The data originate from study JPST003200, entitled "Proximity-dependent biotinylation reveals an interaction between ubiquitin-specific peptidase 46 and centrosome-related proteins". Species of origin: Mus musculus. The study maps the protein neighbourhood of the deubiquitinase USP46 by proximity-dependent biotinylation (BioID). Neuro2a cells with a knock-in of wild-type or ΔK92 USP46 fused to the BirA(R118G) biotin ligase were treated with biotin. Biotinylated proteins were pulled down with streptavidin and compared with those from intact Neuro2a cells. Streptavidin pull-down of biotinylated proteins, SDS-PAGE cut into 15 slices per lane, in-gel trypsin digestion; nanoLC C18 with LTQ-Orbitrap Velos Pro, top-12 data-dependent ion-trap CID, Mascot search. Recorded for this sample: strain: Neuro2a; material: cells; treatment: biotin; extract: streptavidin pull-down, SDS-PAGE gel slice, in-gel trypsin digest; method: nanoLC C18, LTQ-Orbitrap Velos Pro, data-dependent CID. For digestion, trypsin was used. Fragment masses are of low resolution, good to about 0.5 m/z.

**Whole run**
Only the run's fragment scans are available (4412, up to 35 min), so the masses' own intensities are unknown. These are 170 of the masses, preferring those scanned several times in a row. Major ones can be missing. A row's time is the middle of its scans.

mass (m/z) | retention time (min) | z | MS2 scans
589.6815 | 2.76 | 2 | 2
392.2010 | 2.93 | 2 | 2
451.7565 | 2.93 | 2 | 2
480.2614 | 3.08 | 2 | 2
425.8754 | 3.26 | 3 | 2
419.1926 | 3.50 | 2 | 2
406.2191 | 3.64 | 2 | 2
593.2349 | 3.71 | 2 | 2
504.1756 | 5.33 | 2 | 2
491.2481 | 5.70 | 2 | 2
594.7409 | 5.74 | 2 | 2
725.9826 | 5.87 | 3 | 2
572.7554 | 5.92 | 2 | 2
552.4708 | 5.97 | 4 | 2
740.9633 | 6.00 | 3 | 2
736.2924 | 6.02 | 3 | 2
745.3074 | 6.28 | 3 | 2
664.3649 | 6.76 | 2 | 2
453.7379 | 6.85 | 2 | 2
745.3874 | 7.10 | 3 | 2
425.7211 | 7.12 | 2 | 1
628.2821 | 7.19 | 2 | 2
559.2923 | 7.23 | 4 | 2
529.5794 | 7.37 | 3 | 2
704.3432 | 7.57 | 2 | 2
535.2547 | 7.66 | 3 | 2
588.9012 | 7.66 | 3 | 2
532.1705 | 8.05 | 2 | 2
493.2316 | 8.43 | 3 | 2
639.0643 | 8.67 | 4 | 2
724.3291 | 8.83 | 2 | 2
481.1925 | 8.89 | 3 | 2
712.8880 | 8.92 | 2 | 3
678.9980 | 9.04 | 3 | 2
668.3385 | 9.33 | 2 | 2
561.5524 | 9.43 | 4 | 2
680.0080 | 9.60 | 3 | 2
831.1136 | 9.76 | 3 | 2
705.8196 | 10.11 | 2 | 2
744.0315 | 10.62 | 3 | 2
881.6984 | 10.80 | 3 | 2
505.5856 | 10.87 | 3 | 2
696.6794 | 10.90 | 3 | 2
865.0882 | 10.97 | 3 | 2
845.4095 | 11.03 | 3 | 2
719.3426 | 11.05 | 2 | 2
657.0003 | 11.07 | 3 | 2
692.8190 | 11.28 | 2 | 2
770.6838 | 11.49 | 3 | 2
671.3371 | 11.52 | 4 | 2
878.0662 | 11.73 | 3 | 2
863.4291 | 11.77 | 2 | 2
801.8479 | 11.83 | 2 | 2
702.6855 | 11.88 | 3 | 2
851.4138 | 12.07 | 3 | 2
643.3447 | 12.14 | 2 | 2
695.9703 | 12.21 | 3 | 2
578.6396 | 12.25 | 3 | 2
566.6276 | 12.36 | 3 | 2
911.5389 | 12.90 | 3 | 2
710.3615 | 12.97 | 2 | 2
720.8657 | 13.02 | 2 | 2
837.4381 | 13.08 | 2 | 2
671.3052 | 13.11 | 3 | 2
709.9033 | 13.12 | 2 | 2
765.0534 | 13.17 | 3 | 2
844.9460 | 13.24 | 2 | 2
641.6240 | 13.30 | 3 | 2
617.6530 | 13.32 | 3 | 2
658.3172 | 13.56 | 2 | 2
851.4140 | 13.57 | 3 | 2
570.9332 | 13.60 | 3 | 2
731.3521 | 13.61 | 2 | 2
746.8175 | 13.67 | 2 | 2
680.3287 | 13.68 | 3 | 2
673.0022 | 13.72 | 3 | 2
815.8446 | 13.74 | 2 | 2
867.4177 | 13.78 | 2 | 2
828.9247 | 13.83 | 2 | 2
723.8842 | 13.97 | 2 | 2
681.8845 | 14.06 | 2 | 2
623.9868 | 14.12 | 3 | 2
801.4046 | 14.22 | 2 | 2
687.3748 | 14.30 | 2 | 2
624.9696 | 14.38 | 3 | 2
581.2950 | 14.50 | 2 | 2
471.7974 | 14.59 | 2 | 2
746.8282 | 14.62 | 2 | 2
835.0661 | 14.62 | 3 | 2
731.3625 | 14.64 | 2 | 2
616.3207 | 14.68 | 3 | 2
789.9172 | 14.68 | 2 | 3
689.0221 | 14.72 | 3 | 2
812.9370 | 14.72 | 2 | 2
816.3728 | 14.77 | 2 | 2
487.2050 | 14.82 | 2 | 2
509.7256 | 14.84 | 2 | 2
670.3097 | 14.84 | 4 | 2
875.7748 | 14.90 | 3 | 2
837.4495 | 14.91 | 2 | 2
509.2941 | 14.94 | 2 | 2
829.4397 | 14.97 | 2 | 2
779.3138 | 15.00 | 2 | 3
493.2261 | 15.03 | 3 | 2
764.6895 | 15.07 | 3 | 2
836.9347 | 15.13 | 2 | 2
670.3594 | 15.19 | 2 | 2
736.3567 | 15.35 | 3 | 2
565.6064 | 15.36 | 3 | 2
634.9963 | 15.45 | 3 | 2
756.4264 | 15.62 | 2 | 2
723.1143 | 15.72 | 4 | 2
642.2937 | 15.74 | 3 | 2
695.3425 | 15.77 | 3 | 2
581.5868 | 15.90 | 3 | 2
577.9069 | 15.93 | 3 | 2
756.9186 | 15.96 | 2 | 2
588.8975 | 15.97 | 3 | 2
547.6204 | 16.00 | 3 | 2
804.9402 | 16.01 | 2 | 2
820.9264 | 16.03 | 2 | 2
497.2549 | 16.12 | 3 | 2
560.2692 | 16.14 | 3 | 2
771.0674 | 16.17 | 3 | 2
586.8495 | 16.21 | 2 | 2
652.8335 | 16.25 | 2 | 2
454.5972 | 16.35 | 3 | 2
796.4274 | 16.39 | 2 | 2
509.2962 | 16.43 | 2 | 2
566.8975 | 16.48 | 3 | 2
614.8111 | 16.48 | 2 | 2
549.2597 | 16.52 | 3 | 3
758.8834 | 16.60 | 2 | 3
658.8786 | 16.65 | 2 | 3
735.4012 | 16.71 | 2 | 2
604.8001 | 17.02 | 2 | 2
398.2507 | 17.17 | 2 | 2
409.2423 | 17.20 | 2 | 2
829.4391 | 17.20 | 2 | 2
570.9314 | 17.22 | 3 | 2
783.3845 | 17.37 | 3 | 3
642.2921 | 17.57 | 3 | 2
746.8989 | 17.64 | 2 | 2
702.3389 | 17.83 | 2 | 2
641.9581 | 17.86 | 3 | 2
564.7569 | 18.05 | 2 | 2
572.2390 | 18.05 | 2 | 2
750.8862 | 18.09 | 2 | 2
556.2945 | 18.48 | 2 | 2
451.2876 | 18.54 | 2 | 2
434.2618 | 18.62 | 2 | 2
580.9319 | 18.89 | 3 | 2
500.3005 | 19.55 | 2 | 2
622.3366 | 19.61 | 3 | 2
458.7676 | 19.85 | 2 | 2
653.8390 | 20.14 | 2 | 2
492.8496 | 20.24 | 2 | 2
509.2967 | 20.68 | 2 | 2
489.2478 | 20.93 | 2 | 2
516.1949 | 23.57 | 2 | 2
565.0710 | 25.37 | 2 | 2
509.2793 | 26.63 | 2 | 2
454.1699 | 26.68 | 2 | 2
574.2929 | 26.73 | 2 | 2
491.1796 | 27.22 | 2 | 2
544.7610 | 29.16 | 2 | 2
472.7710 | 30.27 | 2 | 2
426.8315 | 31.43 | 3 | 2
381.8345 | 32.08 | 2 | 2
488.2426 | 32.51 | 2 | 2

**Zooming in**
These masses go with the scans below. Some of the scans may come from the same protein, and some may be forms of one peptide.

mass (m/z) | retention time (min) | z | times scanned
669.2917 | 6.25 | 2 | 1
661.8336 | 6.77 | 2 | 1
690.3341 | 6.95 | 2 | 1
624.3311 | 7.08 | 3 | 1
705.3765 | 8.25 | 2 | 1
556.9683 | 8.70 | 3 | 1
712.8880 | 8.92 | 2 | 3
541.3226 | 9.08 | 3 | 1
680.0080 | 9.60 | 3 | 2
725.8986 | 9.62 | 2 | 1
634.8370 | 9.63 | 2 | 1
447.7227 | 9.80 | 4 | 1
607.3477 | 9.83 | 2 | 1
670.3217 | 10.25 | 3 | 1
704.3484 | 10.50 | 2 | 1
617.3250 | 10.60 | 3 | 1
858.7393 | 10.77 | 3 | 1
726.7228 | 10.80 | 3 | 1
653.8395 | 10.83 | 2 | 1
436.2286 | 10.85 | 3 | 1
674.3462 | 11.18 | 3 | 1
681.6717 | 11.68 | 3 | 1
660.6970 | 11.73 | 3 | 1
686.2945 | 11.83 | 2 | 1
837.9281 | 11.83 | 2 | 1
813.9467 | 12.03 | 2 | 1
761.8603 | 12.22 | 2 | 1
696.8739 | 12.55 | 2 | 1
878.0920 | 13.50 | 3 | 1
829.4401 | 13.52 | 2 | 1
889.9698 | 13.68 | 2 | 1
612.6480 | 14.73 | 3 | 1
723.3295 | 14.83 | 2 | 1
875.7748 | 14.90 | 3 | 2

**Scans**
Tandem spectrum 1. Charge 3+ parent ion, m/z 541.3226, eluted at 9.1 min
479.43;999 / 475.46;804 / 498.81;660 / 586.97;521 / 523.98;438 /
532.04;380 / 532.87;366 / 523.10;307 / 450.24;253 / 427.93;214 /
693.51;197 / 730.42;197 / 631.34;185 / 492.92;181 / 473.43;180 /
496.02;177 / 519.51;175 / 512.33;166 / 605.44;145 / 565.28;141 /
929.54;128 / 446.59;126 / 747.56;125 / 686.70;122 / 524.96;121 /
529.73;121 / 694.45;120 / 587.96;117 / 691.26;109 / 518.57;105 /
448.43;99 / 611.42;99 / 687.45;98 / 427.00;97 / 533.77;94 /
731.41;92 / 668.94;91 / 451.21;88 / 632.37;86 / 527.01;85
Peak assignments: 450.24 [y3 +FRK], 565.28 [y4 +D], 693.51 [y5 +K], 631.34 [b5], 730.42 [b6 +V], 929.54 [b8 +AQ], 586.97 [b10^2 +KD], 451.21 [y3 isotope], 632.37 [b5 isotope], 731.41 [b6 isotope]
Putative IDs:
1. RLTFLVAQKDFRK (secure, 99%)
Source protein: Acetyl-CoA carboxylase 1 (Acaca, Q5SWU9)

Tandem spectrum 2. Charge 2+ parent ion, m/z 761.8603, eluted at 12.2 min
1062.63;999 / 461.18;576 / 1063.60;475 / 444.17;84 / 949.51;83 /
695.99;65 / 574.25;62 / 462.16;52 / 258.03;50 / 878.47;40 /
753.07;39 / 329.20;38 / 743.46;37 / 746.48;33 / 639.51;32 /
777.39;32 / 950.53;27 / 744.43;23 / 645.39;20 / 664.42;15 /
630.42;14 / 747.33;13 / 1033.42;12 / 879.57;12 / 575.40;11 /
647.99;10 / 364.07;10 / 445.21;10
Peak assignments: 461.18 [y4], 574.25 [y5 +I], 645.39 [y6 +A], 746.48 [y7 +T], 664.42 [b5], 777.39 [b6 +L], 878.47 [b7 +T], 949.51 [b8 +A], 1062.63 [b9 +I], 695.99 [b12^2 +PC[Carbamidomethyl]A], 444.17 [y4-NH3], 753.07 [precursor-H2O^2], 445.21 [y4-NH3 isotope], 462.16 [y4 isotope], 575.40 [y5 isotope], 747.33 [y7 isotope], 879.57 [b7 isotope], 950.53 [b8 isotope], 1063.60 [b9 isotope]
Putative IDs:
1. MRNFDLTAIPC[Carbamidomethyl]AN (secure, 99%)
Source protein: Acetyl-CoA carboxylase 1 (Acaca, Q5SWU9)

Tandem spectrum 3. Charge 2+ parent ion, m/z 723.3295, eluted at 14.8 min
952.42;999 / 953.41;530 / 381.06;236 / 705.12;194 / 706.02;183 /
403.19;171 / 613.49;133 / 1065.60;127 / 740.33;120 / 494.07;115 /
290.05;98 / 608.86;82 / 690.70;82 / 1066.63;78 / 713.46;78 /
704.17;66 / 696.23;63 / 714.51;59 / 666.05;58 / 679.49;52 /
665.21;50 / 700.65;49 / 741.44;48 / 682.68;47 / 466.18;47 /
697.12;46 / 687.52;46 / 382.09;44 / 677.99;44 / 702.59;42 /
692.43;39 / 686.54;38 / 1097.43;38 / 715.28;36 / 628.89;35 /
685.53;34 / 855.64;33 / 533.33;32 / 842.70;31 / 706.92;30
Peak assignments: 740.33 [y6], 952.42 [y8 +PD], 1065.60 [y9 +L], 533.33 [y9^2], 613.49 [y10^2 +C[Carbamidomethyl]], 381.06 [b3 +GYC[Carbamidomethyl]], 494.07 [b4 +L], 1097.43 [b9], 466.18 [a4], 382.09 [b3 isotope], 741.44 [y6 isotope], 953.41 [y8 isotope], 1066.63 [y9 isotope]
Putative IDs:
1. GYC[Carbamidomethyl]LPDPFFSSR (secure, 99%)
Source protein: Acetyl-CoA carboxylase 1 (Acaca, Q5SWU9)

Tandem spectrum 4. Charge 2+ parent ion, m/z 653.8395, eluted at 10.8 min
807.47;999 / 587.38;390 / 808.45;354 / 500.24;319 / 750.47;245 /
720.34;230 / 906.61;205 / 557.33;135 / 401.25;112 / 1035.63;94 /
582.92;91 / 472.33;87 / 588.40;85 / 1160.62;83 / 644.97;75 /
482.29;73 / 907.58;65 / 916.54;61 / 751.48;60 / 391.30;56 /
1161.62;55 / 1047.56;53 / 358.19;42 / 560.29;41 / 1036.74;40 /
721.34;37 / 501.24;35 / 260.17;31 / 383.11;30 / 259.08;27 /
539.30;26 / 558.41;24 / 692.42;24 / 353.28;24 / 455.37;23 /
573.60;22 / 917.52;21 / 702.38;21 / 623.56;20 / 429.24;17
Peak assignments: 260.17 [y2 +IK], 391.30 [y3 +M], 587.38 [y5 +PV], 750.47 [y6 +Y], 807.47 [y7 +G], 906.61 [y8 +V], 1035.63 [y9 +E], 582.92 [y10^2 +E], 401.25 [b4], 500.24 [b5 +V], 557.33 [b6 +G], 720.34 [b7 +Y], 916.54 [b9 +PV], 1047.56 [b10 +M], 1160.62 [b11 +I], 383.11 [b4-H2O], 482.29 [b5-H2O], 539.30 [b6-H2O], 702.38 [b7-H2O], 692.42 [a7], 472.33 [a5 or y4-H2O], 644.97 [precursor-H2O^2], 501.24 [b5 isotope], 558.41 [b6 isotope], 588.40 [y5 isotope], 721.34 [b7 isotope], 751.48 [y6 isotope], 808.45 [y7 isotope], 907.58 [y8 isotope], 917.52 [b9 isotope], 1036.74 [y9 isotope], 1161.62 [b11 isotope]
Putative IDs:
1. AAEEVGYPVMIK (secure, 99%)
Source protein: Acetyl-CoA carboxylase 1 (Acaca, Q5SWU9)

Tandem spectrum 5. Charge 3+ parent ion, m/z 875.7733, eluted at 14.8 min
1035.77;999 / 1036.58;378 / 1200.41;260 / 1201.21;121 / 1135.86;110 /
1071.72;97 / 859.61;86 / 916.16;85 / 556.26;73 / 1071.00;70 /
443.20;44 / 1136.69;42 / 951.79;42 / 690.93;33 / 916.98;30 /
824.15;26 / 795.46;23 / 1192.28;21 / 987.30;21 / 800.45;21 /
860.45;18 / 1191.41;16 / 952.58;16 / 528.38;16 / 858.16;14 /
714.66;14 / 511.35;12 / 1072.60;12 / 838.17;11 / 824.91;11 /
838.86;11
Peak assignments: 824.15 [y14^2], 859.61 [y15^2 +A], 916.16 [y16^2 +I], 951.79 [y17^2 +A], 987.30 [y18^2 +A], 1035.77 [y19^2 +P], 690.93 [y19^3], 1071.00 [y20^2 +A], 1135.86 [y21^2 +E], 1200.41 [y22^2 +E], 800.45 [y22^3], 556.26 [b5], 795.46 [b8 +PAA]
Putative IDs:
1. IIEEAPAAIATPAVFEHMEQC[Carbamidomethyl]AVK (probable, 90%)
Source protein: Acetyl-CoA carboxylase 1 (Acaca, Q5SWU9)

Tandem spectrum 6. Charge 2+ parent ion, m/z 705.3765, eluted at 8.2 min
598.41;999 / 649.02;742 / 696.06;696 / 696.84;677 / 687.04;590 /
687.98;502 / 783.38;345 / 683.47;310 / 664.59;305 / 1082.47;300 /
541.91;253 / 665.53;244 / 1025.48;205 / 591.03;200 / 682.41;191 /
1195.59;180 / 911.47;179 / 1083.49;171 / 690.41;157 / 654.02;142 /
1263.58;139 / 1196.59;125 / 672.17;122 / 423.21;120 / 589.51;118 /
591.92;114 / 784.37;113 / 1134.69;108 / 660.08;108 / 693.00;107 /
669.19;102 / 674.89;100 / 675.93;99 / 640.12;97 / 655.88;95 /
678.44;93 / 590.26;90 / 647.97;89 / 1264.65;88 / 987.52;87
Peak assignments: 423.21 [y3 +FEK], 682.41 [y5 +C[Carbamidomethyl]V], 783.38 [y6 +T], 911.47 [y7 +K], 1025.48 [y8 +N], 1082.47 [y9 +G], 541.91 [y9^2], 1195.59 [y10 +I], 598.41 [y10^2], 649.02 [y11^2 +T], 987.52 [b9], 1134.69 [b10 +F], 1263.58 [b11 +E], 696.06 [precursor-H2O^2], 784.37 [y6 isotope], 1083.49 [y9 isotope], 1196.59 [y10 isotope], 1264.65 [b11 isotope]
Putative IDs:
1. ITIGNKTC[Carbamidomethyl]VFEK (secure, 99%)
Source protein: Acetyl-CoA carboxylase 1 (Acaca, Q5SWU9) (or a close relative)

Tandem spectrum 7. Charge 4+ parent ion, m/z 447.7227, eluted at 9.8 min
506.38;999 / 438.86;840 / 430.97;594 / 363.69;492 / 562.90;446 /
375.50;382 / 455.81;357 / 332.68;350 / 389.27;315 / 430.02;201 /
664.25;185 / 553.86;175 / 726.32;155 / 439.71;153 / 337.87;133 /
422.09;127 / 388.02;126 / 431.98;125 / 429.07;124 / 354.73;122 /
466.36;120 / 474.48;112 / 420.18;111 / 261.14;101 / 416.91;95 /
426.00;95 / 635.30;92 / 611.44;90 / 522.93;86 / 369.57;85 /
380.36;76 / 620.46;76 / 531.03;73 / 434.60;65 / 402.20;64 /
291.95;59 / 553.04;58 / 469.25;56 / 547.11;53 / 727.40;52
Peak assignments: 469.25 [y4], 726.32 [y6 +PC[Carbamidomethyl]], 363.69 [y6^2], 420.18 [y7^2 +I], 455.81 [y8^2 +A], 506.38 [y9^2 +T], 562.90 [y10^2 +L], 375.50 [y10^3], 620.46 [y11^2 +D], 553.04 [y14^3 +RNF], 402.20 [b3 +MRN], 664.25 [b5 +FD], 332.68 [b5^2], 389.27 [b6^2 +L], 466.36 [b8-H2O^2], 522.93 [b9-H2O^2], 727.40 [y6 isotope]
Putative IDs:
1. MRNFDLTAIPC[Carbamidomethyl]ANHK (secure, 99%)
Source protein: Acetyl-CoA carboxylase 1 (Acaca, Q5SWU9)

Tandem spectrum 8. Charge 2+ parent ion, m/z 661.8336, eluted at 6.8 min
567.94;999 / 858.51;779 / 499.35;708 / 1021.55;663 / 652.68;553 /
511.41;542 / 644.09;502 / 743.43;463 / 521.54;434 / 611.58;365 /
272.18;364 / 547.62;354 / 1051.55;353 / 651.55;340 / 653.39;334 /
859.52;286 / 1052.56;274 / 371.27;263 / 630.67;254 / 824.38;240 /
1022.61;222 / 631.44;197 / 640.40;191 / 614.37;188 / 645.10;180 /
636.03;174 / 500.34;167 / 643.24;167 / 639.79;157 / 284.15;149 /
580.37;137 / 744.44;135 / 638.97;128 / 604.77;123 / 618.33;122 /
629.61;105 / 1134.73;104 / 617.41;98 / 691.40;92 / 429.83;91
Peak assignments: 272.18 [y2 +PR], 371.27 [y3 +V], 499.35 [y4 +K], 614.37 [y5 +D], 743.43 [y6 +E], 858.51 [y7 +D], 429.83 [y7^2], 1021.55 [y8 +Y], 511.41 [y8^2], 1134.73 [y9 +L], 567.94 [y9^2], 611.58 [y10^2 +S], 580.37 [b5], 824.38 [b7 +ED], 1051.55 [b9 +KV], 284.15 [b3-H2O], 691.40 [b6-H2O], 652.68 [precursor-H2O^2], 500.34 [y4 isotope], 744.44 [y6 isotope], 859.52 [y7 isotope], 1022.61 [y8 isotope], 1052.56 [b9 isotope]
Putative IDs:
1. TSLYDEDKVPR (secure, 99%)
Source protein: Acetyl-CoA carboxylase 1 (Acaca, Q5SWU9)

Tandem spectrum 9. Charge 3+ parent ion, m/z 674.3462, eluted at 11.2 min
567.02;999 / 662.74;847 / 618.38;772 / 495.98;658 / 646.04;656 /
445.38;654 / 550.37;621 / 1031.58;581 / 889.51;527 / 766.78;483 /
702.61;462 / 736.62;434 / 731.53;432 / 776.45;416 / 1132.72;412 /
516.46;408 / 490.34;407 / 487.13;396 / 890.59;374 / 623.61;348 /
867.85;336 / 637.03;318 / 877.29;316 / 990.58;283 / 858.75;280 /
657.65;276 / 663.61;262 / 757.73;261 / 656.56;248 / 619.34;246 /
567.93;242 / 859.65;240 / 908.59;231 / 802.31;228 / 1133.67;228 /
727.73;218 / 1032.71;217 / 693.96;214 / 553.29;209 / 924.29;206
Peak assignments: 490.34 [y4], 618.38 [y5 +Q], 731.53 [y6 +I], 1031.58 [y9 +DGQ], 516.46 [y9^2], 1132.72 [y10 +T], 567.02 [y10^2], 623.61 [y11^2 +L], 736.62 [y13^2 +PE], 550.37 [b5], 776.45 [b7 +PE], 889.51 [b8 +L], 445.38 [b8^2], 990.58 [b9 +T], 495.98 [b9^2], 553.29 [b10^2 +D], 646.04 [b12^2 +GQ], 702.61 [b13^2 +I], 766.78 [b14^2 +Q], 802.31 [b15^2 +A], 867.85 [b16^2 +M], 924.29 [b17^2 +L], 757.73 [b14-H2O^2], 858.75 [b16-H2O^2], 637.03 [y17^3 or b12-H2O^2], 619.34 [y5 isotope], 890.59 [b8 isotope], 1032.71 [y9 isotope], 1133.67 [y10 isotope]
Putative IDs:
1. IHNANPELTDGQIQAMLR (secure, 99%)
Source protein: Acetyl-CoA carboxylase 1 (Acaca, Q5SWU9)

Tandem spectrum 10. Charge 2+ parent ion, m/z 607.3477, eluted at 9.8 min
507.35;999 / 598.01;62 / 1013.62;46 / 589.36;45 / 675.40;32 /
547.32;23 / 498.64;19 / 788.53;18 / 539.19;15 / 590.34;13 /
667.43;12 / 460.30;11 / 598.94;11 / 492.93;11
Peak assignments: 460.30 [y4], 547.32 [y5 +S], 675.40 [y6 +Q], 1013.62 [y9 +PQI], 507.35 [y9^2], 667.43 [b6]
Putative IDs:
1. SLPQIQSTALR (secure, 99%)
Source protein: Acetyl-CoA carboxylase 1 (Acaca, Q5SWU9)

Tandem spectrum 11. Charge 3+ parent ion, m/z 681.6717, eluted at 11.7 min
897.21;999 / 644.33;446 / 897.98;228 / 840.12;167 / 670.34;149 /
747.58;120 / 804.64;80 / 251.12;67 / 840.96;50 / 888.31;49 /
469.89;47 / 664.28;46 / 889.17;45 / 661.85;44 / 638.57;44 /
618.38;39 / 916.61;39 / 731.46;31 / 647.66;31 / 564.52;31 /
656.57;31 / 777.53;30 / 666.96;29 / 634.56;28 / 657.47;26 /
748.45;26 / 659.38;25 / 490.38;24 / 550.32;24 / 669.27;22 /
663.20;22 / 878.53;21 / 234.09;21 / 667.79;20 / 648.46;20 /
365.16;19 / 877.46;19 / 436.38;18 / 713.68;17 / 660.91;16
Peak assignments: none
Putative IDs: unidentified

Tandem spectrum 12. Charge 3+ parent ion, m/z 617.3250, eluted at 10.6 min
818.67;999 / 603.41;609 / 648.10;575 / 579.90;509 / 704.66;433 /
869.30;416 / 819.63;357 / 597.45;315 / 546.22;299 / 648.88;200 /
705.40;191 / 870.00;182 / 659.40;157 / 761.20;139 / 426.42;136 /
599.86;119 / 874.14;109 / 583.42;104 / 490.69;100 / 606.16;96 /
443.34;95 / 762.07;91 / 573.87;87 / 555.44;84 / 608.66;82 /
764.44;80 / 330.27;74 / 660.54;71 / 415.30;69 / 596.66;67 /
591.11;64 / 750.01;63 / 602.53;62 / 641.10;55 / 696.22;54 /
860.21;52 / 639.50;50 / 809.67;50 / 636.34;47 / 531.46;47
Peak assignments: 602.53 [y5], 659.40 [y6 +G], 490.69 [y9^2 +E[Cation:Na]GL], 555.44 [y10^2 +E], 648.10 [y12^2 +GK], 704.66 [y13^2 +I], 761.20 [y14^2 +I], 818.67 [y15^2 +D], 869.30 [y16^2 +T], 579.90 [y16^3], 443.34 [b4], 596.66 [b11^2], 546.22 [y15^3 or y10-H2O^2]
Putative IDs:
1. ITDIIGKEEGLGAENLR, carrying a sodium ion in place of a proton (+21.982 Da) at an undetermined site (probable, 90%)
Source protein: Acetyl-CoA carboxylase 1 (Acaca, Q5SWU9)

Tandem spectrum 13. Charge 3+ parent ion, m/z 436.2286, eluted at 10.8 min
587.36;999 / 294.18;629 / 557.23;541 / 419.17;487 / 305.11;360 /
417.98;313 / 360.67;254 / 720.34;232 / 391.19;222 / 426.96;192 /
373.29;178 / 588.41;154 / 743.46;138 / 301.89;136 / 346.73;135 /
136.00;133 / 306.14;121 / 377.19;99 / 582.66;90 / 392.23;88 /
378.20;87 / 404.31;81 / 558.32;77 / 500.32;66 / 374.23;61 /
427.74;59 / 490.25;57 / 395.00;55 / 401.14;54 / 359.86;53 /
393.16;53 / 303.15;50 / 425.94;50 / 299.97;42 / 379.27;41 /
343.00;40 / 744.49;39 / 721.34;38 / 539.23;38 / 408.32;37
Same neutral mass as scan 4, at another charge and at about the same time. The peaks in common include scan 4's b4, b5, b6, b7, y3, y5 and y10^2.
Peak assignments: 391.19 [y3 +MIK], 490.25 [y4 +V], 587.36 [y5 +P], 294.18 [y5^2], 404.31 [y7^2 +GY], 582.66 [y10^2 +EEV], 401.14 [b4], 500.32 [b5 +V], 557.23 [b6 +G], 720.34 [b7 +Y], 360.67 [b7^2], 539.23 [b6-H2O], 136.00 [imm. Y], 558.32 [b6 isotope], 588.41 [y5 isotope], 721.34 [b7 isotope]
Putative IDs:
1. AAEEVGYPVMIK (secure, 99%)
Source protein: Acetyl-CoA carboxylase 1 (Acaca, Q5SWU9)

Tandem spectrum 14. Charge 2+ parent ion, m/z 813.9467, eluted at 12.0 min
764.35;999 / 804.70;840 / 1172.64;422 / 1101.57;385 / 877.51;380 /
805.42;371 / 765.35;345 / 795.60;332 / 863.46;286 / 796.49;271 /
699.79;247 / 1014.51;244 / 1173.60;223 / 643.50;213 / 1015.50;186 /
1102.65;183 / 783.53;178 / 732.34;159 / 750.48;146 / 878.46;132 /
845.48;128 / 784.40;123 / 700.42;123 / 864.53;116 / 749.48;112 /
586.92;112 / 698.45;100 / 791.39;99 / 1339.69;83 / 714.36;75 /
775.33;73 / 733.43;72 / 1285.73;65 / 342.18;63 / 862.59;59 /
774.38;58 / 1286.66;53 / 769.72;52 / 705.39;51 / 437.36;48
Peak assignments: 764.35 [y6], 877.51 [y7 +L], 1014.51 [y8 +H], 1101.57 [y9 +S], 1172.64 [y10 +A], 586.92 [y10^2], 1285.73 [y11 +I], 643.50 [y11^2], 699.79 [y12^2 +L], 749.48 [y13^2 +V], 342.18 [b3 +Q[Deamidated]VL], 750.48 [b7], 863.46 [b8 +L], 1339.69 [b12], 437.36 [b4-H2O], 732.34 [b7-H2O], 845.48 [b8-H2O], 804.70 [precursor-H2O^2], 765.35 [y6 isotope], 864.53 [b8 isotope], 878.46 [y7 isotope], 1015.50 [y8 isotope], 1102.65 [y9 isotope], 1173.60 [y10 isotope], 1286.66 [y11 isotope]
Putative IDs:
1. Q[Deamidated]VLIASHLPSYELR (secure, 98%)
Source protein: Acetyl-CoA carboxylase 1 (Acaca, Q5SWU9) (or a close relative)

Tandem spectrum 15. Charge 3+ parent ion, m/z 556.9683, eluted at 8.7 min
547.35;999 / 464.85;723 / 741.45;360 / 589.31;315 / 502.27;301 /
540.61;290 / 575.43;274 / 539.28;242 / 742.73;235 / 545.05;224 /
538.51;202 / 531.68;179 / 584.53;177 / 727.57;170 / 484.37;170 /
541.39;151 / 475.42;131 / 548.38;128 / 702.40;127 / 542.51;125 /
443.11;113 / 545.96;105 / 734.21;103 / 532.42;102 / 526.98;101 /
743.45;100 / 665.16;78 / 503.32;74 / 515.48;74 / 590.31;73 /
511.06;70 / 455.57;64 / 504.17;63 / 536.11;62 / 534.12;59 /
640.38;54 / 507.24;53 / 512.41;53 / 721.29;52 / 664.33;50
Peak assignments: 502.27 [y4], 589.31 [y5 +S], 702.40 [y6 +L], 464.85 [y8^2 +PE], 515.48 [y9^2 +T], 640.38 [b6], 741.45 [b7 +T], 584.53 [b11^2], 484.37 [b9^2 or y4-H2O], 503.32 [y4 isotope], 590.31 [y5 isotope]
Putative IDs:
1. LAERLGTPELSPTER (probable, 90%)
Source protein: Acetyl-CoA carboxylase 1 (Acaca, Q5SWU9)

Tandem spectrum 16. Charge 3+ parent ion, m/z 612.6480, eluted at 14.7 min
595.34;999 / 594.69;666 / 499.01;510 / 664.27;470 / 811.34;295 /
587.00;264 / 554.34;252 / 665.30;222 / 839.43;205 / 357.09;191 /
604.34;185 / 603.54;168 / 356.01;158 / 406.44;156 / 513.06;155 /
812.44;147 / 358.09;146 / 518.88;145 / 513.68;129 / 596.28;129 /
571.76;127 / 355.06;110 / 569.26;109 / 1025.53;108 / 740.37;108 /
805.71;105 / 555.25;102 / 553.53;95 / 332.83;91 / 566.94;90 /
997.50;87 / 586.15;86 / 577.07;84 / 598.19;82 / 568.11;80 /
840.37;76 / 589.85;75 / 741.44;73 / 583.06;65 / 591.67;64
Peak assignments: 664.27 [y6], 332.83 [y6^2], 811.34 [y7 +F], 997.50 [y8 +W], 499.01 [y8^2], 805.71 [y14^2], 355.06 [b3 +IIQ], 554.34 [b5 +QA], 740.37 [b7 +GQ[Deamidated]], 839.43 [b8 +V], 1025.53 [b9 +W], 587.00 [b10^2 +F], 604.34 [y10-H2O^2], 555.25 [b5 isotope], 665.30 [y6 isotope], 812.44 [y7 isotope], 840.37 [b8 isotope]
Putative IDs:
1. IIQQAGQ[Deamidated]VWFPDSAFK (uncertain, 55%)
2. IIQQ[Deamidated]AGQVWFPDSAFK (outside chance, 30%)
3. IIQ[Deamidated]QAGQVWFPDSAFK (outside chance, 10%)
Same sequence; the site is what is uncertain.
Source protein: Acetyl-CoA carboxylase 1 (Acaca, Q5SWU9)

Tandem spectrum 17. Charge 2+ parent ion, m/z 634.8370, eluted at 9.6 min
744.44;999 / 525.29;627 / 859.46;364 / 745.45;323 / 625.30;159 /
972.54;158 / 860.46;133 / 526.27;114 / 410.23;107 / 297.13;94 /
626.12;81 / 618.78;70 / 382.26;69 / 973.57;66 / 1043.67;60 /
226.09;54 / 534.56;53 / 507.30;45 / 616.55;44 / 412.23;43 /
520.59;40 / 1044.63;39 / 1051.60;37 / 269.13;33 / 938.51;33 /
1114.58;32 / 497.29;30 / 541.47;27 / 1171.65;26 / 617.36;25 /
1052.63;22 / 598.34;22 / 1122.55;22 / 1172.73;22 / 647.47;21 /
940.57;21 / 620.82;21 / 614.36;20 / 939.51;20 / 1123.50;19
Peak assignments: 647.47 [y6], 744.44 [y7 +P], 859.46 [y8 +D], 972.54 [y9 +L], 1043.67 [y10 +A], 1114.58 [y11 +A], 1171.65 [y12 +G], 226.09 [b3 +PGA], 297.13 [b4 +A], 410.23 [b5 +L], 525.29 [b6 +D], 938.51 [b10], 1051.60 [b11 +I], 1122.55 [b12 +A], 412.23 [y4-H2O], 507.30 [b6-H2O], 269.13 [a4], 382.26 [a5], 497.29 [a6], 526.27 [b6 isotope], 745.45 [y7 isotope], 860.46 [y8 isotope], 939.51 [b10 isotope], 973.57 [y9 isotope], 1044.63 [y10 isotope], 1052.63 [b11 isotope], 1123.50 [b12 isotope], 1172.73 [y12 isotope]
Putative IDs:
1. PGAALDPGC[Carbamidomethyl]VIAK (secure, 99%)
Source protein: Acetyl-CoA carboxylase 1 (Acaca, Q5SWU9)

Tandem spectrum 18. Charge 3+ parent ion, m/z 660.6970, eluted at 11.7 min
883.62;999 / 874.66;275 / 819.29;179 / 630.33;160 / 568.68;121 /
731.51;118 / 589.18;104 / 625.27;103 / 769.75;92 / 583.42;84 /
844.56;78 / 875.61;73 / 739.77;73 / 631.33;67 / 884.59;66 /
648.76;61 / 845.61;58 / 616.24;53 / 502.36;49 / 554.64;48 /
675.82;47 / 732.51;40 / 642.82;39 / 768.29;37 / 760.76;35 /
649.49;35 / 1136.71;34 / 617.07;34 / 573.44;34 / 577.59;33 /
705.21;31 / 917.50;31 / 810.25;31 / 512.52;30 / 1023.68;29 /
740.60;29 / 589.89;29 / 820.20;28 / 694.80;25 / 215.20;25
Peak assignments: 502.36 [y5], 573.44 [y6 +A], 630.33 [y7 +G], 731.51 [y8 +T], 844.56 [y9 +L], 769.75 [y15^2], 819.29 [y16^2 +V], 883.62 [y17^2 +Q], 215.20 [b2 +TI], 1023.68 [b9], 512.52 [b9^2], 1136.71 [b10 +I], 568.68 [b10^2], 625.27 [b11^2 +L], 675.82 [b12^2 +T], 917.50 [b18^2], 874.66 [y17-H2O^2], 583.42 [y17-H2O^3], 631.33 [y7 isotope], 732.51 [y8 isotope]
Putative IDs:
1. TIQVEN[Deamidated]SHLILTGAGALNK (uncertain, 60%)
2. TIQ[Deamidated]VENSHLILTGAGALNK (outside chance, 30%)
Same sequence; the site is what is uncertain.
Source protein: Acetyl-CoA carboxylase 1 (Acaca, Q5SWU9)

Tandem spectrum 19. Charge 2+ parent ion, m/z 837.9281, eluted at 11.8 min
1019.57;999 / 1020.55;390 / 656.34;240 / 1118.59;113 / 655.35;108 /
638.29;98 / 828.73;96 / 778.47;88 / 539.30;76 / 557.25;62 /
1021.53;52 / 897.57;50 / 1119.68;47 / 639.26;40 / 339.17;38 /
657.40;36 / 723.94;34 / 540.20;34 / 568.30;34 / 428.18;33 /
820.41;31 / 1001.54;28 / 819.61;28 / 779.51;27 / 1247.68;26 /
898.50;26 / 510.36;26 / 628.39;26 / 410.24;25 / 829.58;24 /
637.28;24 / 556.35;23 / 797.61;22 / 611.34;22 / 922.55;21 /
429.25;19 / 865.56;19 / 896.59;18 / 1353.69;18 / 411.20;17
Peak assignments: 568.30 [y4], 778.47 [y6 +PI], 865.56 [y7 +S], 922.55 [y8 +G], 1019.57 [y9 +P], 510.36 [y9^2], 1118.59 [y10 +V], 1247.68 [y11 +E], 723.94 [y13^2 +QA], 428.18 [b4], 557.25 [b5 +E], 656.34 [b6 +V], 897.57 [b9 +PGS], 1353.69 [b13], 1001.54 [y9-H2O], 339.17 [b3-H2O], 410.24 [b4-H2O], 539.30 [b5-H2O], 638.29 [b6-H2O], 628.39 [a6], 828.73 [precursor-H2O^2], 657.40 [b6 isotope], 779.51 [y6 isotope], 898.50 [b9 isotope], 1020.55 [y9 isotope], 1119.68 [y10 isotope]
Putative IDs:
1. Q[Deamidated]VQAEVPGSPIFVM[Oxidation]R (favoured, 80%)
2. QVQ[Deamidated]AEVPGSPIFVM[Oxidation]R (outside chance, 15%)
Same sequence; the site is what is uncertain.
Source protein: Acetyl-CoA carboxylase 1 (Acaca, Q5SWU9)

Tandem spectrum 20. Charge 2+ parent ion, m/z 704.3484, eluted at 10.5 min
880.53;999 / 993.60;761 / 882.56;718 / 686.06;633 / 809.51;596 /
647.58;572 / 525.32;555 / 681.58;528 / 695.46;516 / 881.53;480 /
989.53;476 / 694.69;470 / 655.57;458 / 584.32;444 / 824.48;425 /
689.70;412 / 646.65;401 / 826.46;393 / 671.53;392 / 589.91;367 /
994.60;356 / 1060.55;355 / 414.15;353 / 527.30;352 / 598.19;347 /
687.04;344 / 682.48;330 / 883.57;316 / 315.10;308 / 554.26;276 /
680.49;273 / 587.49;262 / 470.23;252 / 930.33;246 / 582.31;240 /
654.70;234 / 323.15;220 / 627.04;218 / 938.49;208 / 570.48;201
Peak assignments: 470.23 [y4], 584.32 [y5 +N], 826.46 [y7 +EL], 989.53 [y8 +Y], 1060.55 [y9 +A], 587.49 [y10^2 +I], 582.31 [b5], 824.48 [b7 +EL], 938.49 [b8 +N], 554.26 [a5], 695.46 [precursor-H2O^2]
Putative IDs:
1. AYIAYELNSVQH (secure, 99%)
Source protein: Acetyl-CoA carboxylase 1 (Acaca, Q5SWU9)

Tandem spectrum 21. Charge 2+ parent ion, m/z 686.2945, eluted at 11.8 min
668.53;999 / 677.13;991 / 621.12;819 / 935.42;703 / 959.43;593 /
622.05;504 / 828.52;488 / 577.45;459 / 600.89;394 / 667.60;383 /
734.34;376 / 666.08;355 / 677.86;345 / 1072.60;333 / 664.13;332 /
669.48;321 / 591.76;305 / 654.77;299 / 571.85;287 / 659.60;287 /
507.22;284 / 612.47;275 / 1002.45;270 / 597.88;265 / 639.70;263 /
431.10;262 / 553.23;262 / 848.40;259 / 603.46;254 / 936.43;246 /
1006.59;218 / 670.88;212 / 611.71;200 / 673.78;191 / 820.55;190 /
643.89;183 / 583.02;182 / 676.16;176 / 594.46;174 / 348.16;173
Peak assignments: 507.22 [y4], 734.34 [y6 +LN], 848.40 [y7 +N], 935.42 [y8 +S], 1006.59 [y9 +A], 577.45 [y10^2 +F], 1002.45 [b9], 348.16 [b3-H2O], 621.12 [y5 or y11^2], 677.13 [precursor-H2O^2], 936.43 [y8 isotope]
Putative IDs:
1. MSFASNLNHYGM (secure, 99%)
Source protein: Acetyl-CoA carboxylase 1 (Acaca, Q5SWU9)

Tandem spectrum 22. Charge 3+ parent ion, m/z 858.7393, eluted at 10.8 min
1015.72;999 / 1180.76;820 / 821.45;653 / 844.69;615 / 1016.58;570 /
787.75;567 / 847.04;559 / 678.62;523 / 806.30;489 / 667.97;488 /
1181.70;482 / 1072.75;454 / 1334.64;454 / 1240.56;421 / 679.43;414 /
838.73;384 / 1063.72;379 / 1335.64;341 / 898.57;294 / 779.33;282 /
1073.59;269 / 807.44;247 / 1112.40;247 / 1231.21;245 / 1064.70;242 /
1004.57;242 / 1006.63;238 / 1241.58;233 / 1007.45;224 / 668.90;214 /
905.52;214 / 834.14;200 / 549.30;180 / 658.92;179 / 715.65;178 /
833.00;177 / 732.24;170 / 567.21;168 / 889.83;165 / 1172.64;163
Peak assignments: none
Putative IDs: no reliable match

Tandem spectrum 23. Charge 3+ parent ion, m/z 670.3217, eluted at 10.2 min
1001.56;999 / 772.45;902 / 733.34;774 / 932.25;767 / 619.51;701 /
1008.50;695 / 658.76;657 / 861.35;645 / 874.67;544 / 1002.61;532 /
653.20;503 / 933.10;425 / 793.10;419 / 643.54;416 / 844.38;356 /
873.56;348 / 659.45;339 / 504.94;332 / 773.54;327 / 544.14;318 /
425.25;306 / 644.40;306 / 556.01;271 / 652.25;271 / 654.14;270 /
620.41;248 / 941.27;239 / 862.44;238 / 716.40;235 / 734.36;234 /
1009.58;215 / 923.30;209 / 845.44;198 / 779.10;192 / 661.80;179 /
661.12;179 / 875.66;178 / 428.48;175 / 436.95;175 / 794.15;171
Peak assignments: 425.25 [y3 +YDK], 733.34 [y6 +NGH], 861.35 [y7 +Q], 1008.50 [y8 +F], 504.94 [y8^2], 619.51 [y10^2 +TQ], 643.54 [b5], 772.45 [b6 +E], 873.56 [b7 +T], 1001.56 [b8 +Q], 793.10 [b13^2], 874.67 [b14^2 +Y], 932.25 [b15^2 +D], 734.36 [y6 isotope], 773.54 [b6 isotope], 862.44 [y7 isotope], 1002.61 [b8 isotope], 1009.58 [y8 isotope]
Putative IDs:
1. [Gln->pyro-Glu]-QYLRVETQFQNGHYDK (secure, 99%)
Source protein: Acetyl-CoA carboxylase 1 (Acaca, Q5SWU9)

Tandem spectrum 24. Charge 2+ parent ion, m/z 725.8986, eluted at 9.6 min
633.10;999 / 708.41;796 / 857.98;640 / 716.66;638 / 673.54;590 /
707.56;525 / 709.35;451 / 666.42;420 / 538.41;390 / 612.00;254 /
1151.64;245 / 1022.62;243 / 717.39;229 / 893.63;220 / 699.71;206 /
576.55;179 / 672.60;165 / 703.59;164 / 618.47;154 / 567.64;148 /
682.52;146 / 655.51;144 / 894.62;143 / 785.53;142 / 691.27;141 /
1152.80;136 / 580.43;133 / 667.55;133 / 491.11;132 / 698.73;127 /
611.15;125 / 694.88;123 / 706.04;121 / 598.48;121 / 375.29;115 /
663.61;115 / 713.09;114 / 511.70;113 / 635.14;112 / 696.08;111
Peak assignments: 375.29 [y3 +ISR], 538.41 [y4 +Y], 666.42 [y5 +K], 893.63 [y7 +NI], 1022.62 [y8 +E], 1151.64 [y9 +E], 576.55 [y9^2], 633.10 [y10^2 +I], 682.52 [y11^2 +V], 785.53 [b7], 716.66 [precursor-H2O^2], 667.55 [y5 isotope], 894.62 [y7 isotope], 1152.80 [y9 isotope]
Putative IDs:
1. SVIEENIKYISR (secure, 99%)
Source protein: Acetyl-CoA carboxylase 1 (Acaca, Q5SWU9)

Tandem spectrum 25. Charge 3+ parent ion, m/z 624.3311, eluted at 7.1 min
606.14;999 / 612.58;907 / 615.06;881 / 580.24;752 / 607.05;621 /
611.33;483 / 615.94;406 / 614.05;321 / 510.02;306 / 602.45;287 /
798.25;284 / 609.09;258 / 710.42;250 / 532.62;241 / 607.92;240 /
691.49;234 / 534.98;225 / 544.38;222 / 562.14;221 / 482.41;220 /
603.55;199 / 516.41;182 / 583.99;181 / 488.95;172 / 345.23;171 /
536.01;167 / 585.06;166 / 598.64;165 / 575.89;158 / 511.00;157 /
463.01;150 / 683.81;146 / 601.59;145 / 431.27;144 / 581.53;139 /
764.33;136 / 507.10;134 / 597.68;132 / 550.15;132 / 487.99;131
Peak assignments: 345.23 [y3 +GIR], 482.41 [y4 +H], 611.33 [y5 +E], 710.42 [y6 +V], 463.01 [y8^2 +TL], 798.25 [y14^2], 510.02 [b13^3], 581.53 [b10^2 or y15^3]
Putative IDs:
1. EFTQQNKATLVEHGIR (secure, 99%)
Source protein: Acetyl-CoA carboxylase 1 (Acaca, Q5SWU9)

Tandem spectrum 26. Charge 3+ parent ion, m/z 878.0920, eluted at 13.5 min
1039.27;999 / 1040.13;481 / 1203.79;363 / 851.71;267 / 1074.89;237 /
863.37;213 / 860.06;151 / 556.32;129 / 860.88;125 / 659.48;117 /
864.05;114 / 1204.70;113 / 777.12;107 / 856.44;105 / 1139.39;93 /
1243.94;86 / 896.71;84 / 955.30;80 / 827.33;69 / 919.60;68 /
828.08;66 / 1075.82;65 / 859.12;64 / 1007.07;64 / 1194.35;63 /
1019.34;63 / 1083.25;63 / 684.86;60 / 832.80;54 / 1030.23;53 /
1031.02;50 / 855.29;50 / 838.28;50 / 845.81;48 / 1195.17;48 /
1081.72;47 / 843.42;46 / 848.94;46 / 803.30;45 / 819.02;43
Against scan 5, the neutral mass is about 6.96 Da heavier. The peaks in common include that scan's b5. Moved by the same mass, divided by the ion's charge: scan 5's y14^2 to 827.33, y15^2 to 863.37, y16^2 to 919.60, y17^2 to 955.30, y19^2 to 1039.27.
Peak assignments: 777.12 [y13^2], 827.33 [y14^2 +T], 863.37 [y15^2 +A], 919.60 [y16^2 +I], 955.30 [y17^2 +A], 1039.27 [y19^2 +PA], 1074.89 [y20^2 +A], 1139.39 [y21^2 +E], 1203.79 [y22^2 +E], 556.32 [b5], 1019.34 [b19^2], 1083.25 [b20^2 +Q], 1243.94 [b23^2 +C[Trioxidation]AV], 855.29 [y7-NH3]
Putative IDs:
1. IIEEAPAAIATPAVFEHM[Oxidation]EQC[Trioxidation]AVK (favoured, 65%)
2. IIEEAPAAIATPAVFEH[Oxidation]MEQC[Trioxidation]AVK (outside chance, 5%)
3. IIEEAPAAIATP[Oxidation]AVFEHMEQC[Trioxidation]AVK (outside chance, 5%)
Same sequence; the site is what is uncertain.
Source protein: Acetyl-CoA carboxylase 1 (Acaca, Q5SWU9), if the peptide is right

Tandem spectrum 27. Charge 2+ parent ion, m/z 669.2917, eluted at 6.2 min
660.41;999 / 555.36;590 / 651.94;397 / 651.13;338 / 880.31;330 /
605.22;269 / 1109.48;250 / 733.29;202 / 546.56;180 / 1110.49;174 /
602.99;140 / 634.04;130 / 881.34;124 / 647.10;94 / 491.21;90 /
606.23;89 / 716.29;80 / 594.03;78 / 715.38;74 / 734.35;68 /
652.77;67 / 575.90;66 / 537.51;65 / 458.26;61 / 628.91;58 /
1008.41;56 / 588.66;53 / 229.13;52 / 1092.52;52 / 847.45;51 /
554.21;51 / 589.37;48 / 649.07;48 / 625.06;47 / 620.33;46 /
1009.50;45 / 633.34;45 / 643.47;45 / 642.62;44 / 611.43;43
Peak assignments: 491.21 [y4], 605.22 [y5 +N], 733.29 [y6 +Q], 880.31 [y7 +F], 1008.41 [y8 +Q], 1109.48 [y9 +T], 555.36 [y9^2], 229.13 [b2 +VE], 458.26 [b4 +TQ], 847.45 [b7 +FQN], 602.99 [b10^2 +GHY], 1092.52 [y9-NH3], 715.38 [b6-H2O], 660.41 [precursor-H2O^2], 606.23 [y5 isotope], 734.35 [y6 isotope], 881.34 [y7 isotope], 1009.50 [y8 isotope], 1110.49 [y9 isotope]
Putative IDs:
1. VETQFQNGHYD (secure, 99%)
Source protein: Acetyl-CoA carboxylase 1 (Acaca, Q5SWU9)

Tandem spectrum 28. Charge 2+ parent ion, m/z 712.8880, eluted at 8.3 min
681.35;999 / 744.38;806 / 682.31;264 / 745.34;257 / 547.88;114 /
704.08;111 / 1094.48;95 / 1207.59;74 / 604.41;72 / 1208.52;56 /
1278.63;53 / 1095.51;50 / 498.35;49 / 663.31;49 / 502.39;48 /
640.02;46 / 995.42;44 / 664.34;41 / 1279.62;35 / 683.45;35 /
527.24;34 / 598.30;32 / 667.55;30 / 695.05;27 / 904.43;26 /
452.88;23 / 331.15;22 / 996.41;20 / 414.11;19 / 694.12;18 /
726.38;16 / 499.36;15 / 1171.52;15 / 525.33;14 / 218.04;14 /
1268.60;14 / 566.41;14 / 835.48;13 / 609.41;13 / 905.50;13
Relative to scan 17, this peptide measures about 156.10 Da heavier. The peaks in common include scan 17's y7. Shifted by that mass: that scan's b6 to 681.35 (b7 here), b10 to 1094.48 (b11 here), b11 to 1207.59 (b12 here), b12 to 1278.63 (b13 here).
Peak assignments: 218.04 [y2 +AK], 331.15 [y3 +I], 744.38 [y7], 681.35 [b7], 835.48 [b9 +PG], 995.42 [b10 +C[Carbamidomethyl]], 498.35 [b10^2], 1094.48 [b11 +V], 547.88 [b11^2], 1207.59 [b12 +I], 604.41 [b12^2], 1278.63 [b13 +A], 663.31 [b7-H2O], 704.08 [precursor-H2O^2], 682.31 [b7 isotope], 745.34 [y7 isotope], 996.41 [b10 isotope], 1095.51 [b11 isotope], 1208.52 [b12 isotope], 1279.62 [b13 isotope]
Putative IDs:
1. RPGAALDPGC[Carbamidomethyl]VIAK (secure, 99%)
Source protein: Acetyl-CoA carboxylase 1 (Acaca, Q5SWU9)

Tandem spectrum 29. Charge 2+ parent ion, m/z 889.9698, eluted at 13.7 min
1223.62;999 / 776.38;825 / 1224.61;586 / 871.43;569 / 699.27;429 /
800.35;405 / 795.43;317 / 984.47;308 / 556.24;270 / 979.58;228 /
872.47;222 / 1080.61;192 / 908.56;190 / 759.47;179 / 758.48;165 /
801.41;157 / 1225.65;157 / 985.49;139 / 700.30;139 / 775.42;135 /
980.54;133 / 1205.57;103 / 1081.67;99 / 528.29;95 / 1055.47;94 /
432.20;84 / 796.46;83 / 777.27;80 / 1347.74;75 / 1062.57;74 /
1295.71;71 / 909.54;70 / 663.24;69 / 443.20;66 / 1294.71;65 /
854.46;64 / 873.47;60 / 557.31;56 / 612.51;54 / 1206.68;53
Relative to scan 5, the neutral mass is about 846.37 Da lighter. Recurring here: scan 5's b5 and b8. Moved by the same mass, divided by the ion's charge: that scan's y19^2 to 612.51 (y12^2 here).
Peak assignments: 432.20 [y3 +FEH], 699.27 [y6 +PAV], 800.35 [y7 +T], 871.43 [y8 +A], 984.47 [y9 +I], 1055.47 [y10 +A], 1223.62 [y12 +PA], 612.51 [y12^2], 1294.71 [y13 +A], 556.24 [b5], 795.43 [b8 +PAA], 908.56 [b9 +I], 979.58 [b10 +A], 1080.61 [b11 +T], 1347.74 [b14 +PAV], 1205.57 [y12-H2O], 1062.57 [b11-H2O], 528.29 [a5 or y10^2], 557.31 [b5 isotope], 700.30 [y6 isotope], 796.46 [b8 isotope], 801.41 [y7 isotope], 872.47 [y8 isotope], 909.54 [b9 isotope], 980.54 [b10 isotope], 985.49 [y9 isotope], 1081.67 [b11 isotope], 1206.68 [y12-H2O isotope], 1224.61 [y12 isotope]
Putative IDs:
1. IIEEAPAAIATPAVFEH (secure, 99%)
Source protein: Acetyl-CoA carboxylase 1 (Acaca, Q5SWU9)

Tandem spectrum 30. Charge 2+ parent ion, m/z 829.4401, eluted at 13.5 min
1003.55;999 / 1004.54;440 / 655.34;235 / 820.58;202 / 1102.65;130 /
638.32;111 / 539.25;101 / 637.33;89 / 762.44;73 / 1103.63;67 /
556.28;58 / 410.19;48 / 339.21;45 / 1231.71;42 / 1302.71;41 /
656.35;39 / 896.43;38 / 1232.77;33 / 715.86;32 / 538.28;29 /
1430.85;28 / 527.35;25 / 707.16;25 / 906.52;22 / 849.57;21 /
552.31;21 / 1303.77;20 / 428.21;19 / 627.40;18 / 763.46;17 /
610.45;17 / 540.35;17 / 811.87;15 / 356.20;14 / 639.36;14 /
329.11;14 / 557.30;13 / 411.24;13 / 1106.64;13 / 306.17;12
Peak assignments: 306.17 [y2 +MR], 552.31 [y4 +FV], 762.44 [y6 +PI], 849.57 [y7 +S], 906.52 [y8 +G], 1003.55 [y9 +P], 1102.65 [y10 +V], 1231.71 [y11 +E], 1302.71 [y12 +A], 1430.85 [y13 +Q], 715.86 [y13^2], 356.20 [b3 +QVQ], 556.28 [b5 +AE], 655.34 [b6 +V], 896.43 [b9 +PGS], 1106.64 [b11 +PI], 339.21 [b3-NH3], 410.19 [b4-NH3], 538.28 [b5-H2O], 539.25 [b5-NH3], 637.33 [b6-H2O], 638.32 [b6-NH3], 820.58 [precursor-H2O^2], 411.24 [b4-NH3 isotope], 540.35 [b5-NH3 isotope], 557.30 [b5 isotope], 639.36 [b6-NH3 isotope], 656.35 [b6 isotope], 763.46 [y6 isotope], 1004.54 [y9 isotope], 1103.63 [y10 isotope], 1232.77 [y11 isotope], 1303.77 [y12 isotope]
Putative IDs:
1. QVQAEVPGSPIFVMR (secure, 99%)
Source protein: Acetyl-CoA carboxylase 1 (Acaca, Q5SWU9)

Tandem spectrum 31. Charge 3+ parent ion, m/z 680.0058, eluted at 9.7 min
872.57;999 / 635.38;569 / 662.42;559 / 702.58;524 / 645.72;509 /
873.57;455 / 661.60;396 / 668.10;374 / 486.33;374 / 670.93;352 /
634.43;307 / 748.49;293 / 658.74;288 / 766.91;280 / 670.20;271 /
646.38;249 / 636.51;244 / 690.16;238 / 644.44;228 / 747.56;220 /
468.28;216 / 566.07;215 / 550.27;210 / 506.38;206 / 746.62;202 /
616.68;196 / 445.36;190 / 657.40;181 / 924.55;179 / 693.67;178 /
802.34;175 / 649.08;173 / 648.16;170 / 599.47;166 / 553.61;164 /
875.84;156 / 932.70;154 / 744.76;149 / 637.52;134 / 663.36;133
Relative to scan 9, the neutral mass is about 16.98 Da heavier. Shared peaks include scan 9's b5, b8^2, b10^2, b12^2, b13^2 and b14^2. Moved by the same mass, divided by the ion's charge: that scan's b17^2 to 932.70, y5 to 635.38, y6 to 748.49.
Peak assignments: 506.38 [y4], 635.38 [y5 +Q[Deamidated]], 748.49 [y6 +I], 550.27 [b5], 445.36 [b8^2 +PEL], 553.61 [b10^2 +TD], 645.72 [b12^2 +GQ], 702.58 [b13^2 +I], 766.91 [b14^2 +Q[Deamidated]], 875.84 [b16^2 +AM[Oxidation]], 932.70 [b17^2 +L], 802.34 [y14^2 or b15^2], 636.51 [y5 isotope]
Putative IDs:
1. IHNANPELTDGQIQ[Deamidated]AM[Oxidation]LR (favoured, 80%)
2. IHNANPELTDGQ[Deamidated]IQAM[Oxidation]LR (outside chance, 10%)
Same sequence; the site is what is uncertain.
Source protein: Acetyl-CoA carboxylase 1 (Acaca, Q5SWU9)

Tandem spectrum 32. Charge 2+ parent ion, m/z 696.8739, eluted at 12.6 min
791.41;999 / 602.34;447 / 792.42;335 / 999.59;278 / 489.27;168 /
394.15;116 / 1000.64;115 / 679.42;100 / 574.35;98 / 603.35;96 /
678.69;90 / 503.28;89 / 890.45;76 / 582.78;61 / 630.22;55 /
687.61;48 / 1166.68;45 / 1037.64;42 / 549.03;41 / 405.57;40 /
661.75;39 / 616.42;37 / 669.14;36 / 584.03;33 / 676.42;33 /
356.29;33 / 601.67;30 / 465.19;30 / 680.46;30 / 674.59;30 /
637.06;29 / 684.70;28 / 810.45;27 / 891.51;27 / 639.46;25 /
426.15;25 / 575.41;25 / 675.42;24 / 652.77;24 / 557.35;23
Peak assignments: 394.15 [y3 +PYD], 465.19 [y4 +A], 791.41 [y7 +PTK], 890.45 [y8 +V], 1037.64 [y9 +F], 1166.68 [y10 +E], 584.03 [y10^2], 356.29 [b3 +IIE], 503.28 [b4 +F], 602.34 [b5 +V], 999.59 [b9], 676.42 [y6-H2O], 574.35 [a5], 603.35 [b5 isotope], 792.42 [y7 isotope], 891.51 [y8 isotope], 1000.64 [b9 isotope]
Putative IDs:
1. IIEFVPTKAPYD (secure, 99%)
Source protein: Acetyl-CoA carboxylase 1 (Acaca, Q5SWU9)

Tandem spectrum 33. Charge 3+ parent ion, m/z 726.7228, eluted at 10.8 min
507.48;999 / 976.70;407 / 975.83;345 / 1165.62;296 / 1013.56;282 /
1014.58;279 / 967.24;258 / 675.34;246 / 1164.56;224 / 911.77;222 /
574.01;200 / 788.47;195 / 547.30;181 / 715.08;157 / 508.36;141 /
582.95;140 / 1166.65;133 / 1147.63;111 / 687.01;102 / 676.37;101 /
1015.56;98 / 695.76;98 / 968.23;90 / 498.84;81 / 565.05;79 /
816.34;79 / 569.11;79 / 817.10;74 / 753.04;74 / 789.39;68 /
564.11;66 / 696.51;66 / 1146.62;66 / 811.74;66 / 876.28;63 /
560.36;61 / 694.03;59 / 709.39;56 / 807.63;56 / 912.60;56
Peak assignments: 547.30 [y5], 675.34 [y6 +Q], 788.47 [y7 +I], 1014.58 [y9 +PQ[Deamidated]], 975.83 [y18^2], 1164.56 [b11], 582.95 [b11^2], 695.76 [b13^2 +PQ[Deamidated]], 816.34 [b15^2 +IQ], 967.24 [y18-H2O^2], 1146.62 [b11-H2O], 574.01 [b11-H2O^2], 687.01 [y13^2 or b13-H2O^2], 676.37 [y6 isotope], 1015.56 [y9 isotope]
Putative IDs:
1. VQQAELHTGSLPQ[Deamidated]IQSTALR (uncertain, 50%)
2. VQQ[Deamidated]AELHTGSLPQIQSTALR (outside chance, 15%)
3. VQ[Deamidated]QAELHTGSLPQIQSTALR (outside chance, 15%)
4. VQQAELHTGSLPQIQ[Deamidated]STALR (outside chance, 10%)
Same sequence; the site is what is uncertain.
Source protein: Acetyl-CoA carboxylase 1 (Acaca, Q5SWU9)

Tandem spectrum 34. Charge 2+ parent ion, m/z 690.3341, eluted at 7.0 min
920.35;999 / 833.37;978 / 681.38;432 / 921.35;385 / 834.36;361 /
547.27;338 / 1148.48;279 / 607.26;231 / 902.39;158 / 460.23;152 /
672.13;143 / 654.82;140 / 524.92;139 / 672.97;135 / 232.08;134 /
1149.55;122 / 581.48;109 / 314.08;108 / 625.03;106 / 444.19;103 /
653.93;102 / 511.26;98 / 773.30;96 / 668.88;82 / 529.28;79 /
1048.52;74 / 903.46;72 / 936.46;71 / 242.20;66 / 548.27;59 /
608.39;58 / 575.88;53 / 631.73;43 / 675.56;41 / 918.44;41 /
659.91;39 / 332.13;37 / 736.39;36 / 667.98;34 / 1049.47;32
Peak assignments: 232.08 [y2 +GR], 444.19 [y4 +PD], 607.26 [y5 +Y], 736.39 [y6 +E], 833.37 [y7 +P], 920.35 [y8 +S], 1048.52 [y9 +K], 524.92 [y9^2], 581.48 [y10^2 +L], 625.03 [y11^2 +S], 332.13 [b3 +MSL], 460.23 [b4 +K], 547.27 [b5 +S], 773.30 [b7 +PE], 936.46 [b8 +Y], 1148.48 [b10 +PD], 902.39 [y8-H2O], 314.08 [b3-H2O], 529.28 [b5-H2O], 918.44 [b8-H2O], 681.38 [precursor-H2O^2], 548.27 [b5 isotope], 608.39 [y5 isotope], 834.36 [y7 isotope], 903.46 [y8-H2O isotope], 921.35 [y8 isotope], 1049.47 [y9 isotope], 1149.55 [b10 isotope]
Putative IDs:
1. MSLKSPEYPDGR (secure, 99%)
Source protein: Acetyl-CoA carboxylase 1 (Acaca, Q5SWU9)

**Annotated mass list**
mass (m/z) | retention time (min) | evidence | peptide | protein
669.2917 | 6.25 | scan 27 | VETQFQNGHYD | Acaca
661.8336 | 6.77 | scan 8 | TSLYDEDKVPR | Acaca
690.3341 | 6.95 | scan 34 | MSLKSPEYPDGR | Acaca
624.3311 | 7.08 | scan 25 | EFTQQNKATLVEHGIR | Acaca
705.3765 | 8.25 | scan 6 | ITIGNKTC[Carbamidomethyl]VFEK | Acaca (or a close relative)
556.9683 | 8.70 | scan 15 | LAERLGTPELSPTER | Acaca
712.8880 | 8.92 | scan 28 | RPGAALDPGC[Carbamidomethyl]VIAK | Acaca
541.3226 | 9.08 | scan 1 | RLTFLVAQKDFRK | Acaca
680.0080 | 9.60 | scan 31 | IHNANPELTDGQIQ[Deamidated]AM[Oxidation]LR (site uncertain) | Acaca
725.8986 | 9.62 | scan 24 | SVIEENIKYISR | Acaca
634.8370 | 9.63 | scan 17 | PGAALDPGC[Carbamidomethyl]VIAK | Acaca
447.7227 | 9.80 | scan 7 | MRNFDLTAIPC[Carbamidomethyl]ANHK | Acaca
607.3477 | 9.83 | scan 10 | SLPQIQSTALR | Acaca
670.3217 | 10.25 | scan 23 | [Gln->pyro-Glu]-QYLRVETQFQNGHYDK | Acaca
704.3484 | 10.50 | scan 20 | AYIAYELNSVQH | Acaca
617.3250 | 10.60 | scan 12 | ITDIIGKEEGLGAENLR plus a sodium ion in place of a proton (+21.982 Da), site not determined | Acaca
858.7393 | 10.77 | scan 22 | no label | -
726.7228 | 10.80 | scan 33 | VQQAELHTGSLPQ[Deamidated]IQSTALR (site uncertain) | Acaca
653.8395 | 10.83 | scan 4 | AAEEVGYPVMIK | Acaca
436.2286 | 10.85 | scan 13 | AAEEVGYPVMIK | Acaca
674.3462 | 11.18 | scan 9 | IHNANPELTDGQIQAMLR | Acaca
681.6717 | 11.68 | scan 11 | no label | -
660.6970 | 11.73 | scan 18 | TIQVEN[Deamidated]SHLILTGAGALNK (site uncertain) | Acaca
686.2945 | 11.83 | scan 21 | MSFASNLNHYGM | Acaca
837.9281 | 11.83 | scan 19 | Q[Deamidated]VQAEVPGSPIFVM[Oxidation]R (site uncertain) | Acaca
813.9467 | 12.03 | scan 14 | Q[Deamidated]VLIASHLPSYELR | Acaca (or a close relative)
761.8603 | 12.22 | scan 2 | MRNFDLTAIPC[Carbamidomethyl]AN | Acaca
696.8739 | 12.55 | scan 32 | IIEFVPTKAPYD | Acaca
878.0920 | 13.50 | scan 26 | IIEEAPAAIATPAVFEHM[Oxidation]EQC[Trioxidation]AVK (uncertain) | Acaca, if the peptide is right
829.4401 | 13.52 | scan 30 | QVQAEVPGSPIFVMR | Acaca
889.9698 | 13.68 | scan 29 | IIEEAPAAIATPAVFEH | Acaca
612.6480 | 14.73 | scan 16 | IIQQAGQ[Deamidated]VWFPDSAFK (site uncertain) | Acaca
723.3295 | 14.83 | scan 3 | GYC[Carbamidomethyl]LPDPFFSSR | Acaca
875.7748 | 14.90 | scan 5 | IIEEAPAAIATPAVFEHMEQC[Carbamidomethyl]AVK | Acaca

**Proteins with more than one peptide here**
- Scans 1, 2, 3, 4, 5, 6, 7, 8, 9, 10, 12, 13, 14, 15, 16, 17, 18, 19, 20, 21, 23, 24, 25, 27, 28, 29, 30, 31, 32, 33 and 34: 28 peptides of Acetyl-CoA carboxylase 1 (Acaca, Q5SWU9). These scans cover residues 299-310, 335-349, 386-409, 735-746, 803-816, 825-844, 865-876, 992-1007, 1082-1095, 1156-1167, 1199-1210, 1271-1281, 1309-1337, 1385-1399, 1663-1674, 1781-1797, 1837-1855, 1921-1932, 2009-2024, 2146-2160, 2231-2248 and 2285-2296 of its 2345 residues. 2 of the peptides could also come from a close relative. Scan 26 may belong here too.